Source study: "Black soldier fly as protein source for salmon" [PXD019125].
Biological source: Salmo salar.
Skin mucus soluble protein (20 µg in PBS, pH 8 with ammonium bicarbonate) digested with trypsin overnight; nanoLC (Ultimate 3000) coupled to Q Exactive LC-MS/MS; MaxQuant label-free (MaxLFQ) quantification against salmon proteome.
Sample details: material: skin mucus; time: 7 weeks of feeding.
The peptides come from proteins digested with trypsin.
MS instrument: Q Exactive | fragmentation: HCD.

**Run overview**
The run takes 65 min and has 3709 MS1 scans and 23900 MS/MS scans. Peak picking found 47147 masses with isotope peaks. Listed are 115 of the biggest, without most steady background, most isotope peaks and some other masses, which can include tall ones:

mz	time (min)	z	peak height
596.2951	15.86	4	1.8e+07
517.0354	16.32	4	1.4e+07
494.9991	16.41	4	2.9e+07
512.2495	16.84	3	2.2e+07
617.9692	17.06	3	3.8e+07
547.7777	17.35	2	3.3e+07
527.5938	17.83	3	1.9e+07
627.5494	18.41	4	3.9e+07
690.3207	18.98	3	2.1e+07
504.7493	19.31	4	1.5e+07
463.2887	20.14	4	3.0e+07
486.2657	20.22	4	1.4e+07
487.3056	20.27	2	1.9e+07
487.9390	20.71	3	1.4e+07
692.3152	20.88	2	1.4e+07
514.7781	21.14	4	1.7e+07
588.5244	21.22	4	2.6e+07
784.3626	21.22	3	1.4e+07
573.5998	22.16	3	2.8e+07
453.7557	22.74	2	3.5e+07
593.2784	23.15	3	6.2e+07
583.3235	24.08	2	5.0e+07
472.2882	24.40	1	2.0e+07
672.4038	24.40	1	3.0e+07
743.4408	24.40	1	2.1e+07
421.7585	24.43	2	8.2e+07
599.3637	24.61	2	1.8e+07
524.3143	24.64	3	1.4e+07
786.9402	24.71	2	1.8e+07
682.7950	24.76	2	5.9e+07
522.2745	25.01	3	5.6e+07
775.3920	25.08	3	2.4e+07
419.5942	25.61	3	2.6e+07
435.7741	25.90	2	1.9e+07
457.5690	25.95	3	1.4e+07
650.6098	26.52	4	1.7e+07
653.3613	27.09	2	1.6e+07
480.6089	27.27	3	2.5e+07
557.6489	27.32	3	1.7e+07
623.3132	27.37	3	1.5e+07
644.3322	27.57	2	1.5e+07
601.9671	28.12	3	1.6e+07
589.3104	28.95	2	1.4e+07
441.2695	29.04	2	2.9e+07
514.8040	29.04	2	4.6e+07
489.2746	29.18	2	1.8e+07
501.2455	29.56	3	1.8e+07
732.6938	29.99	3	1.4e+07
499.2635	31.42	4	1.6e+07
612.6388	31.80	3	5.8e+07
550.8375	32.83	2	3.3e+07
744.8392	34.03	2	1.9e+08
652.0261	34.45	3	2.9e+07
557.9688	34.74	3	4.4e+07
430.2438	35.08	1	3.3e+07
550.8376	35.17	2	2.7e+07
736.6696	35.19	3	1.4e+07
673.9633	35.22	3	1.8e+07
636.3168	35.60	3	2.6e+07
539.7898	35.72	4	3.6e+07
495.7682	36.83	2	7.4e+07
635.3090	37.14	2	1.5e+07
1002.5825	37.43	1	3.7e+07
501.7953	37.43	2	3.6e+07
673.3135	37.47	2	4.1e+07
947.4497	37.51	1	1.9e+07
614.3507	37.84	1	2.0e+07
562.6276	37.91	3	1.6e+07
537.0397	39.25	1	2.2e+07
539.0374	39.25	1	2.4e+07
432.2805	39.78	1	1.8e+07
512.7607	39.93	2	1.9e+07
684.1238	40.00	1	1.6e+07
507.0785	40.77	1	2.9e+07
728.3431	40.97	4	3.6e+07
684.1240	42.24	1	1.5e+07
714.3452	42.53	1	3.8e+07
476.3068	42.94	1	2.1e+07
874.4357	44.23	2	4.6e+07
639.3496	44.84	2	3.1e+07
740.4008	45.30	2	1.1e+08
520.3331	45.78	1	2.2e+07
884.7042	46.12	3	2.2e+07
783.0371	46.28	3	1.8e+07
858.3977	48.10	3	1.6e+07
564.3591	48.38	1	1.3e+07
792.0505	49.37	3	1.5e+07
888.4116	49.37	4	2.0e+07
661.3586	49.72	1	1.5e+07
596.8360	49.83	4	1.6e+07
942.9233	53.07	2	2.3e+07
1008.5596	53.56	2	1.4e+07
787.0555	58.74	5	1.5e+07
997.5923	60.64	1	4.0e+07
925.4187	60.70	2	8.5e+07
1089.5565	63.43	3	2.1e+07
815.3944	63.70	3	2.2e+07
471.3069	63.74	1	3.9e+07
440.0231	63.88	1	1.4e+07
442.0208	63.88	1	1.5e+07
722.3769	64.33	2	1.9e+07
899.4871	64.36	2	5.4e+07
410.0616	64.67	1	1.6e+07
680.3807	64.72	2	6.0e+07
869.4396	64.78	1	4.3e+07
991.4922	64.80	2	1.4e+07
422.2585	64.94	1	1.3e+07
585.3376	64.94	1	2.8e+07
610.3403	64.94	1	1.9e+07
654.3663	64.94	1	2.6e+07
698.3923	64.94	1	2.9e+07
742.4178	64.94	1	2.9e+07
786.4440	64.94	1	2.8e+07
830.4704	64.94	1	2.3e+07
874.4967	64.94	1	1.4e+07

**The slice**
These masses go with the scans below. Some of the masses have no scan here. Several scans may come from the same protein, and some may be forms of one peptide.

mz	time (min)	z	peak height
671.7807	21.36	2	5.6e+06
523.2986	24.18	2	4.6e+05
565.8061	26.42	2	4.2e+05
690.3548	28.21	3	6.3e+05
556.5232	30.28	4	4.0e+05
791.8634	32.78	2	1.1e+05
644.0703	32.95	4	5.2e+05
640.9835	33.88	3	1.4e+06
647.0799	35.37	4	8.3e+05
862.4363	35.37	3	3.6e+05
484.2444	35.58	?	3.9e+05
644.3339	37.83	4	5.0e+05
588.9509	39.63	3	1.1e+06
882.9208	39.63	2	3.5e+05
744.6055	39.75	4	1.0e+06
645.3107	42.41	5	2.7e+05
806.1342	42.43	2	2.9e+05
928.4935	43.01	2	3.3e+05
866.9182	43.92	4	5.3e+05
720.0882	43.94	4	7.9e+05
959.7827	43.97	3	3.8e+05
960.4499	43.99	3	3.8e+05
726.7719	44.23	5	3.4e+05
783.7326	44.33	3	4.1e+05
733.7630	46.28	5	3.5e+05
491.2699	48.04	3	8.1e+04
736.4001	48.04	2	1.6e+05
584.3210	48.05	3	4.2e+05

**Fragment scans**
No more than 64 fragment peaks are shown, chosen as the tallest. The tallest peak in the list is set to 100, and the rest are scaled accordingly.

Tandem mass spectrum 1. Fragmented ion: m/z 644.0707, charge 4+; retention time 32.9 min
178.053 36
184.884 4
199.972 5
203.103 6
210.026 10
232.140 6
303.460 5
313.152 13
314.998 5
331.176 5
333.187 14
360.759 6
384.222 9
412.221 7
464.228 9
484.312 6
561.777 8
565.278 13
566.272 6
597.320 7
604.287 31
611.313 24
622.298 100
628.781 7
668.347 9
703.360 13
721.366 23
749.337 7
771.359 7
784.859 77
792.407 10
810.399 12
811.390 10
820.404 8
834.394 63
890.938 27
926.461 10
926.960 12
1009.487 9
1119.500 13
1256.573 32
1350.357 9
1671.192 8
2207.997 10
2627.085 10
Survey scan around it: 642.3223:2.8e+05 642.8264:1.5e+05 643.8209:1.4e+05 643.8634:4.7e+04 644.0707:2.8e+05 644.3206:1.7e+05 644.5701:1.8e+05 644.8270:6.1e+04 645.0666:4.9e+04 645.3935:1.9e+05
What each peak is: 203.103: b2, 232.140: y2, 313.152: PSGA internal, 333.187: y3, 412.221: PSGAV internal, 464.228: y4, 565.278: y5, 604.287: y6-H2O, 622.298: y6, 628.781: b12^2, 703.360: y7-H2O, 721.366: y7, 749.337: b15^2, 784.859: b16^2, 792.407: y8, 834.394: b17^2, 890.938: b18^2, 926.461: b19^2, 926.960: b19^2 13C, 1119.500: b11, 1256.573: b12
Peptide: TTEDPGRSAGFHPSGAVLAVGTMTGR at M+1, confident, 99%

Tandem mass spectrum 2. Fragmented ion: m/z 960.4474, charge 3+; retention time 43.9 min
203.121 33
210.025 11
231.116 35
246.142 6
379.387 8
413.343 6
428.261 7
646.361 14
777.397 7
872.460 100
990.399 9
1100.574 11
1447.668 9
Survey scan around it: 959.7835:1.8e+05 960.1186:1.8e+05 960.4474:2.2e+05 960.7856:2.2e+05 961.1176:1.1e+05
What each peak is: 203.121: a2, 231.116: b2, 428.261: y4, 646.361: y6, 872.460: y8, 1100.574: y10, 1447.668: y13
Peptide: MVLWDHDYNKQSEMEVPEAFGPVR at M+2, tentative, 50%; else MVLWDHDYN[+0.9840]KQSEMEVPEAFGPVR at M+1, doubtful, 30%; else MVLWDHDYNKQ[+0.9840]SEMEVPEAFGPVR at M+1, doubtful, 5%
A deamidated peptide is hard to tell from a heavier isotope of the unmodified one.

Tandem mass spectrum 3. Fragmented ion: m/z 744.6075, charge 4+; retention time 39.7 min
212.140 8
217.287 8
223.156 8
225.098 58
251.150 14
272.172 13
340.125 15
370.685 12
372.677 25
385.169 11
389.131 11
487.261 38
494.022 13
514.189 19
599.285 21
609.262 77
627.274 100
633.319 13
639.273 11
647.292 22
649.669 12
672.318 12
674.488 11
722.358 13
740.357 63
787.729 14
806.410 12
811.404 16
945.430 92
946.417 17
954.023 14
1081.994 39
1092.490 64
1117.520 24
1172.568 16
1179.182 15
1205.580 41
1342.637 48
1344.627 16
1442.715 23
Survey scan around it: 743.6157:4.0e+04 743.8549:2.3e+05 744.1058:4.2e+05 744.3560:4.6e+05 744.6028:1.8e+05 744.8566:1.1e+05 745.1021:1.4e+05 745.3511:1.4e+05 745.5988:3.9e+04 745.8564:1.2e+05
What each peak is: 223.156: HL-CO internal, 225.098: b2, 251.150: HL internal, 272.172: y2, 340.125: b3, 370.685: b7^2, 372.677: y6^2, 389.131: SADD internal, 487.261: y4, 514.189: b5, 609.262: b6-H2O, 627.274: b6, 647.292: y5, 722.358: b7-H2O, 740.357: b7, 811.404: b8, 945.430: y8, 1092.490: y9, 1205.580: y10, 1342.637: y11
Peptide: SHDSSLLASADDFGKVHLFSNPC[+57.0215]SQPR at M+3, confident, 99%

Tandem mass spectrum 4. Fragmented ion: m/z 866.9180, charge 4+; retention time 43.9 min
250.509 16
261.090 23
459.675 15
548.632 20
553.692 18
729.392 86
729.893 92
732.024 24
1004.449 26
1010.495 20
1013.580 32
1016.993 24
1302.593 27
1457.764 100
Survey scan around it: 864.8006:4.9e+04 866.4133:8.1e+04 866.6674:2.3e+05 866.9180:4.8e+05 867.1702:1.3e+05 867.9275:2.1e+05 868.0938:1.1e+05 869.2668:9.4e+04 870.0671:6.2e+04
What each peak is: 261.090: EM internal, 729.392: y14^2, 729.893: y14^2 13C, 1010.495: b26^3, 1013.580: y10, 1016.993: y19^2, 1302.593: b10, 1457.764: y14
Peptide: MVLWDHDYNKQSEMEVPEAFGPVRAVTEGK at M+2, tentative, 60%

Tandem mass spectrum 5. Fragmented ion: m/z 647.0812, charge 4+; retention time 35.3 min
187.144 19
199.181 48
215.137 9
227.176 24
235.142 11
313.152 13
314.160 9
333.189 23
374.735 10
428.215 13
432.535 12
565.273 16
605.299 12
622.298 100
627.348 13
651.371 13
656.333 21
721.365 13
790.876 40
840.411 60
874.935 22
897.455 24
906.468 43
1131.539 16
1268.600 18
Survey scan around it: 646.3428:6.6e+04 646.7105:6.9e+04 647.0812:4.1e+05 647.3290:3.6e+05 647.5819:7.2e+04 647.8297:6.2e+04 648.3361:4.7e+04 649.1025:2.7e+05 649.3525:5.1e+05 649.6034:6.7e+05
What each peak is: 187.144: a2, 215.137: b2, 313.152: PSGA internal, 333.189: y3, 565.273: y5, 622.298: y6, 721.365: y7, 790.876: b16^2, 840.411: b17^2, 1131.539: b11, 1268.600: b12
Peptide: TIEDPGRSAGFHPSGAVLAVGTMTGR at M+1, fairly confident, 90%

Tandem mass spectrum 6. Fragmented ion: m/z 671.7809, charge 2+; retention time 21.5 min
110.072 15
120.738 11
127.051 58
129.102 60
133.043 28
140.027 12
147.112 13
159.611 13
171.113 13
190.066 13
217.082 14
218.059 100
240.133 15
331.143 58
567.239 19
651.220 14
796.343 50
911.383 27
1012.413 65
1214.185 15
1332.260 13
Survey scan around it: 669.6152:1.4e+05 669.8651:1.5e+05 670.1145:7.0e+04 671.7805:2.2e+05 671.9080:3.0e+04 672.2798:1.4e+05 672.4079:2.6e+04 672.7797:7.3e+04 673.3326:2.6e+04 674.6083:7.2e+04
What each peak is: no ion series assigned
Peptide: not identified

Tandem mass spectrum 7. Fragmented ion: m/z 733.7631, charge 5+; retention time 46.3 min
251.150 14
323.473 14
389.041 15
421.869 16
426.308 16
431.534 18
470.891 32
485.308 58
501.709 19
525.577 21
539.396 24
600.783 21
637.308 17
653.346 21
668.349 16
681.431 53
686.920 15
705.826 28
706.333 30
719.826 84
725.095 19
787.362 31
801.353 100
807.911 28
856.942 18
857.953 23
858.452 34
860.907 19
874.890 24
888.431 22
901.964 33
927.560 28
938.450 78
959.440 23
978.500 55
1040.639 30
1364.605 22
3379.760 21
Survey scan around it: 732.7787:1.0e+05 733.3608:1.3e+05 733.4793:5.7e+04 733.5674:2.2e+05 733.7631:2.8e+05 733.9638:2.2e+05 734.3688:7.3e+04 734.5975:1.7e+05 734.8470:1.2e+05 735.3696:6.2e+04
What each peak is: 251.150: b2, 719.826: b11^2, 801.353: b12^2, 857.953: y15^2, 858.452: y15^2 13C, 874.890: b13^2, 978.500: y8
Peptide: HIVDNRVHC[+57.0215]C[+57.0215]FYFISPFGHGLKPLDVEFMK at M+2, tentative, 60%

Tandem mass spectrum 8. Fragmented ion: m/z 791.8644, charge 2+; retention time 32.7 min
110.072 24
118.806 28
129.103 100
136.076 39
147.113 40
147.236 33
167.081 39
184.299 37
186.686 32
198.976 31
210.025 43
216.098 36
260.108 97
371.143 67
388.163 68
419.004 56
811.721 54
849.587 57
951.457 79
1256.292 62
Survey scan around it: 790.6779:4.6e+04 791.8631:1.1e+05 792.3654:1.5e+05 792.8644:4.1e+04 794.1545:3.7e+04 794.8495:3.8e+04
What each peak is: 129.103: y1-H2O, 147.113: y1, 260.108: b2, 371.143: b3-NH3, 388.163: b3, 951.457: y8
Peptide: MQQMISQMQAQMK, leaning, 65%

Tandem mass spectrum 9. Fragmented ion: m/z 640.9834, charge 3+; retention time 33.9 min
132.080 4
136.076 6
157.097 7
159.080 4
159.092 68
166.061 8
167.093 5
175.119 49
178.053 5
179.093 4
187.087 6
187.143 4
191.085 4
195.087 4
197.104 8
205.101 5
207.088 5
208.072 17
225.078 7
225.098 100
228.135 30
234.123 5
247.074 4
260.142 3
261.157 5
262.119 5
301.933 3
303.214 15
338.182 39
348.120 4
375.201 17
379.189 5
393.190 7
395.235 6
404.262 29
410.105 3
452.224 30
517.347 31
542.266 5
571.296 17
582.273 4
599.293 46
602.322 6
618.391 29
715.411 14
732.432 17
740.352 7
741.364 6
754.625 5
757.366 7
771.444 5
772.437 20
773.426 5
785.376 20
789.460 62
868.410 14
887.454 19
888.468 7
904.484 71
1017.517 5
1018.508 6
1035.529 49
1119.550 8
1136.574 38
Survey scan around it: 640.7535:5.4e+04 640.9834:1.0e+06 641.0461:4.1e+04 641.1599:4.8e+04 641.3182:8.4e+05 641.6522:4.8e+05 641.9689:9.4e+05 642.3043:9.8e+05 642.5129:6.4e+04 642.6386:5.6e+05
What each peak is: 159.092: imm(W), 175.119: y1, 197.104: a2, 207.088: b2-H2O, 225.098: b2, 228.135: LN internal, 234.123: NF-CO internal, 247.074: MD internal, 262.119: NF internal, 303.214: y2, 338.182: b3, 348.120: TMD internal, 375.201: LNF internal, 393.190: b6^2, 395.235: y7^2, 404.262: y3, 452.224: b4, 517.347: y4, 571.296: a5, 582.273: b5-NH3, 599.293: b5, 618.391: y5, 715.411: y6-NH3, 732.432: y6, 771.444: y7-H2O, 772.437: y7-NH3, 785.376: b6, 789.460: y7, 868.410: b7-H2O, 887.454: y8-NH3, 904.484: y8, 1017.517: y9-H2O, 1018.508: y9-NH3, 1035.529: y9, 1119.550: y10-NH3, 1136.574: y10
Peptide: SHLNFWTMDGNTLTKR, confident, 99%

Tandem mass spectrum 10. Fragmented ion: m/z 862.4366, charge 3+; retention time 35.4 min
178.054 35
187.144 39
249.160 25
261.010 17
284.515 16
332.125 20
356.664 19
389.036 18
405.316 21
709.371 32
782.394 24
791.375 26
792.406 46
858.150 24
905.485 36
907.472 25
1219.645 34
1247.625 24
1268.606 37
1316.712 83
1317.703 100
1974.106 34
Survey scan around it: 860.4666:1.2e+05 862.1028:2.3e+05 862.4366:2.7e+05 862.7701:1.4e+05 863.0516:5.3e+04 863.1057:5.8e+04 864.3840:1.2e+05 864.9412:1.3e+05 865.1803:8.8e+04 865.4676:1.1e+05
What each peak is: 187.144: a2, 792.406: y8, 905.485: y9, 1219.645: y13, 1268.606: b12, 1316.712: y14
Peptide: TIEDPGRSAGFHPSGAVLAVGTMTGR at M+1, tentative, 60%

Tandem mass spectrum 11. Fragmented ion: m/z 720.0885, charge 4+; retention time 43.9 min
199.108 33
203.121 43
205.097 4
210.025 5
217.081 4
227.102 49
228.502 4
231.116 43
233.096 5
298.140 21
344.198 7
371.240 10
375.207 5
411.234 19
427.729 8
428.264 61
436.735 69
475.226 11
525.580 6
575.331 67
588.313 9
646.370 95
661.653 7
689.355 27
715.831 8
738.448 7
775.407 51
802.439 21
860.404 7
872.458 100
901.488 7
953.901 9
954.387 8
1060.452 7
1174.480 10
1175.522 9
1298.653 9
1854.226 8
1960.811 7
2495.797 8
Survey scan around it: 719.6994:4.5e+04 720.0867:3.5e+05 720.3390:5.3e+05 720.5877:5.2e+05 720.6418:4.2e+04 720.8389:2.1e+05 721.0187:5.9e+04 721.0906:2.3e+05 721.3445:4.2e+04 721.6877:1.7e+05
What each peak is: 199.108: PE-CO internal, 203.121: a2, 205.097: FG internal, 217.081: SE internal, 227.102: PE internal, 231.116: b2, 298.140: PEA internal, 344.198: b3, 371.240: y3, 411.234: y4-NH3, 427.729: y8-H2O^2, 428.264: y4, 436.735: y8^2, 575.331: y5, 646.370: y6, 715.831: b11^2, 775.407: y7, 872.458: y8, 953.901: b15^2, 1060.452: b8, 1174.480: b9
Peptide: MVLWDHDYNKQSEMEVPEAFGPVR, confident, 99%

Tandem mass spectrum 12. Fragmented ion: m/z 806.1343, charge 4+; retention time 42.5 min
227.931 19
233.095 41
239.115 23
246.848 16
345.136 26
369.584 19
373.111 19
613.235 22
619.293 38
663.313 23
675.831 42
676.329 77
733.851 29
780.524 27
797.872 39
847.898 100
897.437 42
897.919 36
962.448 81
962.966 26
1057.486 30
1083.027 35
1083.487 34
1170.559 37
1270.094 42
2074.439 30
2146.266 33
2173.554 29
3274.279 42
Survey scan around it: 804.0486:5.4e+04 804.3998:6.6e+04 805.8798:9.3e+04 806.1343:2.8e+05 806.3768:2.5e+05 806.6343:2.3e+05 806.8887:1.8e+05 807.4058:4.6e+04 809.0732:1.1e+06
What each peak is: 233.095: b2, 619.293: y9^2, 675.831: y10^2, 676.329: y10^2 13C, 847.898: y13^2, 897.437: y14^2, 1057.486: b9, 1083.487: y8-NH3, 1170.559: b10
Peptide: TMLVTHMQDLQEVTQDLHYENFRSER at M+1, leaning, 65%; else TMLVTHMQDLQEVTQ[+0.9840]DLHYENFRSER, doubtful, 15%
A deamidated peptide is hard to tell from a heavier isotope of the unmodified one.

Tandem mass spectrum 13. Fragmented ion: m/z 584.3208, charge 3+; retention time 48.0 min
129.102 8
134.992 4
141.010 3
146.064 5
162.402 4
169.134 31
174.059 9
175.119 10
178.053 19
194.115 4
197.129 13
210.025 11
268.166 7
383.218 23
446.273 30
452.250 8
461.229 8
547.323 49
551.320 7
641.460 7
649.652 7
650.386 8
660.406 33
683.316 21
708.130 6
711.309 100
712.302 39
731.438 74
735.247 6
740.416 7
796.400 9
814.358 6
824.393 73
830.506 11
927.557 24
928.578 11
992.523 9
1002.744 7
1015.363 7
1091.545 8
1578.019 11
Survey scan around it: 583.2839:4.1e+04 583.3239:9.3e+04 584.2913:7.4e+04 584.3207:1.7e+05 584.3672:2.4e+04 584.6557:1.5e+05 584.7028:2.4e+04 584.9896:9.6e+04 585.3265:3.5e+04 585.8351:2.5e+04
What each peak is: 169.134: PV-CO internal, 175.119: y1, 197.129: PV internal, 268.166: PVA internal, 446.273: y4, 461.229: b7^2, 547.323: y5, 660.406: y6, 683.316: a5, 711.309: b5, 731.438: y7, 796.400: a6, 824.393: b6, 830.506: y8, 927.557: y9, 1091.545: b9
Peptide: YRDFEIPVALTGLTR, confident, 99%

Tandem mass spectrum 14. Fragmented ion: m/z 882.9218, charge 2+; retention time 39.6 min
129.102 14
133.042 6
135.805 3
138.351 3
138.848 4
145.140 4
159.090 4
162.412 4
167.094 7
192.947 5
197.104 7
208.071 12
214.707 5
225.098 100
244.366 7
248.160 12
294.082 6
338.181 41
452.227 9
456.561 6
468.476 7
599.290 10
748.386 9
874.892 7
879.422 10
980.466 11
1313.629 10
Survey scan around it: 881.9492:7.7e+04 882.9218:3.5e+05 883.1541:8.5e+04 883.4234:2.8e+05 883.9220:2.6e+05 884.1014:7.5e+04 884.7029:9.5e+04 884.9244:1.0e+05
Against scan 9, this peptide measures about 156.10 Da lighter. The peaks in common include scan 9's b2, b3, b4 and b5. Shifted by that mass: that scan's y3 to 248.160 (y2 here), y8 to 748.386 (y7 here), y9 to 879.422 (y8 here), y10 to 980.466 (y9 here).
What each peak is: 129.102: y1-H2O, 159.090: imm(W), 197.104: a2, 225.098: b2, 248.160: y2, 338.181: b3, 452.227: b4, 599.290: b5, 748.386: y7, 879.422: y8, 980.466: y9, 1313.629: y11
Peptide: SHLNFWTMDGNTLTK, confident, 99%

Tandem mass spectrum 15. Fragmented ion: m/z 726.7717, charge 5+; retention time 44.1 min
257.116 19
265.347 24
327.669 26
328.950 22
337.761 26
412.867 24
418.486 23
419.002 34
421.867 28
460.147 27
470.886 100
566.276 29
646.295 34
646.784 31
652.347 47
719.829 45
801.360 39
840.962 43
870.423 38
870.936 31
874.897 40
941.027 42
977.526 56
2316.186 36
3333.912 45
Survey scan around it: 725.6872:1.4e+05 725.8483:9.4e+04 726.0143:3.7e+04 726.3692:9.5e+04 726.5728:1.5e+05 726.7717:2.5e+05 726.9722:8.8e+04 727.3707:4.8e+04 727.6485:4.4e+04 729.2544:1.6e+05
What each peak is: 566.276: b9^2, 646.295: b10^2, 652.347: y5, 719.829: b11^2, 801.360: b12^2, 874.897: b13^2
Peptide: HIVDNRVHC[+57.0215]C[+57.0215]FYFISPLGHGLKPLDVQFMK at M+2, tentative, 60%

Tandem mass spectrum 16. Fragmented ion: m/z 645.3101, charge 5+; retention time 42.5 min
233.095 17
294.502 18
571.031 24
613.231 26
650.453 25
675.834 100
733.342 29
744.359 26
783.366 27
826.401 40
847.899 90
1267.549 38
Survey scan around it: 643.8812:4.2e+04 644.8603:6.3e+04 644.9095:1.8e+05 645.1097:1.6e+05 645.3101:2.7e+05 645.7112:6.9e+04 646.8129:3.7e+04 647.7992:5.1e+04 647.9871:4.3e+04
What each peak is: 233.095: b2, 675.834: y10^2, 733.342: y11^2, 847.899: y13^2
Peptide: TMLVTHMQDLQEVTQDLHYENFRSER at M+2, tentative, 60%

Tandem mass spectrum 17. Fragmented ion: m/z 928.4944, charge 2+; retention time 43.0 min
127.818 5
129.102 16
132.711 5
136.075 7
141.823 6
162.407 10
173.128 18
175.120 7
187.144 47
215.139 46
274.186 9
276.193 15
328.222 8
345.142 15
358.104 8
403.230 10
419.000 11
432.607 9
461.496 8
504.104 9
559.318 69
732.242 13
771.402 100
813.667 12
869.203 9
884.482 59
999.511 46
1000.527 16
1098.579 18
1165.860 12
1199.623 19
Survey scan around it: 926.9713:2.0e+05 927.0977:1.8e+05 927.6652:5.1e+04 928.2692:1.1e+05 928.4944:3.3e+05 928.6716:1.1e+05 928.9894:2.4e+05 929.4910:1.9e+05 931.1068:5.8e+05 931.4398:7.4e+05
What each peak is: 175.120: y1, 187.144: a2, 215.139: b2, 274.186: y2, 328.222: b3, 403.230: y3, 559.318: y5, 771.402: y7, 884.482: y8, 999.511: y9, 1098.579: y10, 1199.623: y11
Peptide: TILSNQTVDIPDGVEVR, confident, 99%

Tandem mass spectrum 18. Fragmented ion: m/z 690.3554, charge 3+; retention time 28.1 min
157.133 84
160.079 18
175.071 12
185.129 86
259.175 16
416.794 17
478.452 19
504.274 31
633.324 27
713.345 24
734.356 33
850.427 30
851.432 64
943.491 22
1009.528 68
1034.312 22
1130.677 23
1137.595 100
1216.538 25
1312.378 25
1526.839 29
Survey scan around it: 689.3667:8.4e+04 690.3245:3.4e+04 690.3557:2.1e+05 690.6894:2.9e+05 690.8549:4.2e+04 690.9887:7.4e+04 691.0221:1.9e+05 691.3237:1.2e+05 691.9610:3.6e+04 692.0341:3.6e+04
What each peak is: 157.133: a2, 175.071: SS internal, 185.129: b2, 504.274: y4, 633.324: y5, 734.356: y6, 850.427: y15^2, 1009.528: y8, 1137.595: y9
Peptide: LAGQSSSSTIQFKTEELSR, fairly confident, 90%

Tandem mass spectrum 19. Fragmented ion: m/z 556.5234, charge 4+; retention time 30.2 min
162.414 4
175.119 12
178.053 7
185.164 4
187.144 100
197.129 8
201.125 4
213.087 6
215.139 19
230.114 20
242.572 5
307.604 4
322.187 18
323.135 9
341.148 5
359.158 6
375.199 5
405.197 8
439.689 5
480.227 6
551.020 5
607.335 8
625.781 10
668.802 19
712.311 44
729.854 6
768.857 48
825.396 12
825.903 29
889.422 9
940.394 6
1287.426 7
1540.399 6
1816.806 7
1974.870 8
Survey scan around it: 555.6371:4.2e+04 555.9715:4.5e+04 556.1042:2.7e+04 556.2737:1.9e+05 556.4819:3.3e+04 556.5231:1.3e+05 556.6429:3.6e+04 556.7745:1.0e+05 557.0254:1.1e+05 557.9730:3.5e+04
What each peak is: 175.119: y1, 187.144: a2, 197.129: b2-H2O, 201.125: LS internal, 215.139: b2, 230.114: TQ internal, 322.187: y2, 341.148: ETQ-H2O internal, 359.158: ETQ internal, 405.197: y6^2, 607.335: y4, 668.802: y11^2, 712.311: y12^2, 768.857: y13^2, 825.396: y14^2, 825.903: y14^2 13C, 889.422: y15^2
Peptide: TLETQLLSSHSTDSDREFR at M+1, confident, 99%

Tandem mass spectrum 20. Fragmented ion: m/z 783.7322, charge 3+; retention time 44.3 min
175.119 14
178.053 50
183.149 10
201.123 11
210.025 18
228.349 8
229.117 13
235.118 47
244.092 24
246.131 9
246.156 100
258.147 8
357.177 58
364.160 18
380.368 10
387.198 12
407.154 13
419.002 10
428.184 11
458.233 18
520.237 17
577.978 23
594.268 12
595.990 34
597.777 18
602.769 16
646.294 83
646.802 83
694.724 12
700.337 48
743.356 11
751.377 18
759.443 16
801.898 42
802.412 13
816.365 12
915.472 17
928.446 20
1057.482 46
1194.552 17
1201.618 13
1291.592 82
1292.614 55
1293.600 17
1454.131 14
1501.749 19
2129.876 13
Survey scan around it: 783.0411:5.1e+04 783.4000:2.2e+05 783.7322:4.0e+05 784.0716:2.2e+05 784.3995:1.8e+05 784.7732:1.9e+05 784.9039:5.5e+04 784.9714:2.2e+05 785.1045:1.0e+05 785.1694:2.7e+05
What each peak is: 175.119: y1, 201.123: a2, 229.117: b2, 235.118: PH internal, 244.092: DQ internal, 246.156: y2, 357.177: b3, 364.160: PHE internal, 407.154: DQY internal, 458.233: y4, 520.237: b4, 597.777: y10^2, 646.294: y11^2, 700.337: y6, 751.377: y13^2, 801.898: y14^2, 928.446: y8, 1057.482: y9, 1194.552: y10, 1291.592: y11, 1501.749: y13
Peptide: LDQYLLTPLPHELDQNPDAR at M+1, confident, 99%

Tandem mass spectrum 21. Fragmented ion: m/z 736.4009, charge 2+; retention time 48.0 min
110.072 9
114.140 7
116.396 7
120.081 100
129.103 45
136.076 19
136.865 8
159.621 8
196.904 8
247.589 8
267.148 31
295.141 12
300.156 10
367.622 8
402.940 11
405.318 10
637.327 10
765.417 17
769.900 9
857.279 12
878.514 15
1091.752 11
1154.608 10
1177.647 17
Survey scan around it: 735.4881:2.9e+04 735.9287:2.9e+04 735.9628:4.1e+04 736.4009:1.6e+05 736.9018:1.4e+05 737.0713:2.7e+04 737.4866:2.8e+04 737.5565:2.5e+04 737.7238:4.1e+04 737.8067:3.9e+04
What each peak is: 120.081: imm(F), 129.103: y1-H2O, 136.076: imm(Y), 267.148: a2, 295.141: b2, 300.156: GEL internal, 765.417: y6, 878.514: y7, 1177.647: y10
Peptide: FFGELLAEVYRK, fairly confident, 90%

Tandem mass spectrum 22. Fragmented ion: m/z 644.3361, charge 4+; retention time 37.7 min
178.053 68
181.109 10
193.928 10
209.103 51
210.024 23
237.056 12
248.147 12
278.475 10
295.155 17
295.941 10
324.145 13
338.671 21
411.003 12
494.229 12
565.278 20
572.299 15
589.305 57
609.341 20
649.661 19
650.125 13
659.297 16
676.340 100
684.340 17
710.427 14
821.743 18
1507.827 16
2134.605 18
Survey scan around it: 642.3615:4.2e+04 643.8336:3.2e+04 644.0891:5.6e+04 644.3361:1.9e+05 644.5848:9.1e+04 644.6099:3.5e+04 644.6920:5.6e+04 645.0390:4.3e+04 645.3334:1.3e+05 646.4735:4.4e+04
What each peak is: 181.109: a2, 209.103: b2, 295.155: y6^2, 338.671: y7^2, 565.278: b6, 572.299: y12-H2O^2, 589.305: y6, 676.340: y7
Peptide: AHEGGIFSLC[+57.0215]VLKDGTLVSGGGKDR at M+1, tentative, 60%

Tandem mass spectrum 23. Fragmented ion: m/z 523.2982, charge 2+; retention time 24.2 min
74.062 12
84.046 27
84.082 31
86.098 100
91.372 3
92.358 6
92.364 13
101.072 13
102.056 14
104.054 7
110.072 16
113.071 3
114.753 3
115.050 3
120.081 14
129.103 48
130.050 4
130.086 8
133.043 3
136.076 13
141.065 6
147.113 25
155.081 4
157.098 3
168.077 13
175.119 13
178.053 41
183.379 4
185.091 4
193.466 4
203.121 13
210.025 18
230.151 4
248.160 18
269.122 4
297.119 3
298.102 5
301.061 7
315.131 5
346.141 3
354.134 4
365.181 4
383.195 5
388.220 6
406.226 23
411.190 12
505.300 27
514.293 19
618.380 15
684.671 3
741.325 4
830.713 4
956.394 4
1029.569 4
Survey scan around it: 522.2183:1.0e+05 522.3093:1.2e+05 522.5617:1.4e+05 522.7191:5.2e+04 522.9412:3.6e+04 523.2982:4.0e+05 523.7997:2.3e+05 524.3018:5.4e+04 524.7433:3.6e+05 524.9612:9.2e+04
What each peak is: 84.046: imm(E-H2O), 84.082: imm(K-NH3), 86.098: imm(L/I), 101.072: a1, 102.056: imm(E), 129.103: y1-H2O, 130.086: y1-NH3, 147.113: y1, 157.098: VG internal, 168.077: b2-H2O, 230.151: y2-H2O, 248.160: y2, 297.119: b3-H2O, 298.102: b3-NH3, 315.131: b3, 388.220: y4-H2O, 406.226: y4, 411.190: b4-NH3, 505.300: y5, 514.293: precursor-H2O^2, 618.380: y6
Peptide: QGELLVGTTK, confident, 98%

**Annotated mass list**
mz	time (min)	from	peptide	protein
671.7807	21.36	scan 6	unknown	-
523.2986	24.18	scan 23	QGELLVGTTK	Echinoderm microtubule-associated protein-like 2 isoform X1 (A0A1S3SZ19)
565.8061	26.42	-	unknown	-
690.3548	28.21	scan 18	LAGQSSSSTIQFKTEELSR	Protein POF1B isoform X1 (A0A1S3LQT1)
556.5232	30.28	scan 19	TLETQLLSSHSTDSDREFR at M+1	Protein POF1B isoform X1 (A0A1S3LQT1)
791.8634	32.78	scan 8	MQQMISQMQAQMK (uncertain)	Septin-2 (A0A1S3PFV5), if the peptide is right
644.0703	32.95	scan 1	TTEDPGRSAGFHPSGAVLAVGTMTGR at M+1	a variant or close relative of Echinoderm microtubule-associated protein-like 2 isoform X1 (A0A1S3SZ19)
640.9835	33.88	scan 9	SHLNFWTMDGNTLTKR	Echinoderm microtubule-associated protein-like 2 isoform X1 (A0A1S3SZ19)
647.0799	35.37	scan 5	TIEDPGRSAGFHPSGAVLAVGTMTGR at M+1	Echinoderm microtubule-associated protein-like 2 isoform X1 (A0A1S3SZ19)
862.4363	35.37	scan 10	TIEDPGRSAGFHPSGAVLAVGTMTGR at M+1 (uncertain)	Echinoderm microtubule-associated protein-like 2 isoform X1 (A0A1S3SZ19), if the peptide is right
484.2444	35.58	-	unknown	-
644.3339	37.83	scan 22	AHEGGIFSLC[+57.0215]VLKDGTLVSGGGKDR at M+1 (uncertain)	Echinoderm microtubule-associated protein-like 2 isoform X1 (A0A1S3SZ19), if the peptide is right
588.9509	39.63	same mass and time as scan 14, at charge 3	SHLNFWTMDGNTLTK	Echinoderm microtubule-associated protein-like 2 isoform X1 (A0A1S3SZ19)
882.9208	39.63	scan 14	SHLNFWTMDGNTLTK	Echinoderm microtubule-associated protein-like 2 isoform X1 (A0A1S3SZ19)
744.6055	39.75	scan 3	SHDSSLLASADDFGKVHLFSNPC[+57.0215]SQPR at M+3	Echinoderm microtubule-associated protein-like 2 isoform X1 (A0A1S3SZ19)
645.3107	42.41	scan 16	TMLVTHMQDLQEVTQDLHYENFRSER at M+2 (uncertain)	Septin-2 (A0A1S3PFV5), if the peptide is right
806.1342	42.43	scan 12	TMLVTHMQDLQEVTQDLHYENFRSER at M+1 (uncertain)	Septin-2 (A0A1S3PFV5)
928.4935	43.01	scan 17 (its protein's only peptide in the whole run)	TILSNQTVDIPDGVEVR	rpl9 (rests on one peptide)
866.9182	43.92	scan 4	MVLWDHDYNKQSEMEVPEAFGPVRAVTEGK at M+2 (uncertain)	Echinoderm microtubule-associated protein-like 2 isoform X1 (A0A1S3SZ19), if the peptide is right
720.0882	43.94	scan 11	MVLWDHDYNKQSEMEVPEAFGPVR	Echinoderm microtubule-associated protein-like 2 isoform X1 (A0A1S3SZ19)
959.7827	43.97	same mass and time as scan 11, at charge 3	MVLWDHDYNKQSEMEVPEAFGPVR	Echinoderm microtubule-associated protein-like 2 isoform X1 (A0A1S3SZ19)
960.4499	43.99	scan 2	MVLWDHDYNKQSEMEVPEAFGPVR at M+2 (uncertain)	Echinoderm microtubule-associated protein-like 2 isoform X1 (A0A1S3SZ19)
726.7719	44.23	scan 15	HIVDNRVHC[+57.0215]C[+57.0215]FYFISPLGHGLKPLDVQFMK at M+2 (uncertain)	a variant or close relative of Septin-2 (A0A1S3PFV5), if the peptide is right
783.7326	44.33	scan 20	LDQYLLTPLPHELDQNPDAR at M+1	clic3
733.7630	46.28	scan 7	HIVDNRVHC[+57.0215]C[+57.0215]FYFISPFGHGLKPLDVEFMK at M+2 (uncertain)	Septin-2 (A0A1S3PFV5), if the peptide is right
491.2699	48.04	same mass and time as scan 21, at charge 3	FFGELLAEVYRK	Protein POF1B isoform X1 (A0A1S3LQT1)
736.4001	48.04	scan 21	FFGELLAEVYRK	Protein POF1B isoform X1 (A0A1S3LQT1)
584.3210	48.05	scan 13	YRDFEIPVALTGLTR	clic3

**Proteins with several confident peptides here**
- Scans 1, 2, 3, 5, 9, 11, 14 and 23: 7 peptides of Echinoderm microtubule-associated protein-like 2 isoform X1 (LOC106612693, A0A1S3SZ19) or of its close relatives. Scans 4, 10 and 22 may belong here too.
- Scans 13 and 20: 2 peptides of Chloride intracellular channel protein 2 (clic3, A0A1S3KYR1). These scans cover residues 139-158 and 191-205 of its 239 residues.
- Scans 18, 19 and 21: 3 peptides of Protein POF1B isoform X1 (LOC106567888, A0A1S3LQT1). These scans cover residues 202-213, 350-368 and 390-408 of its 537 residues.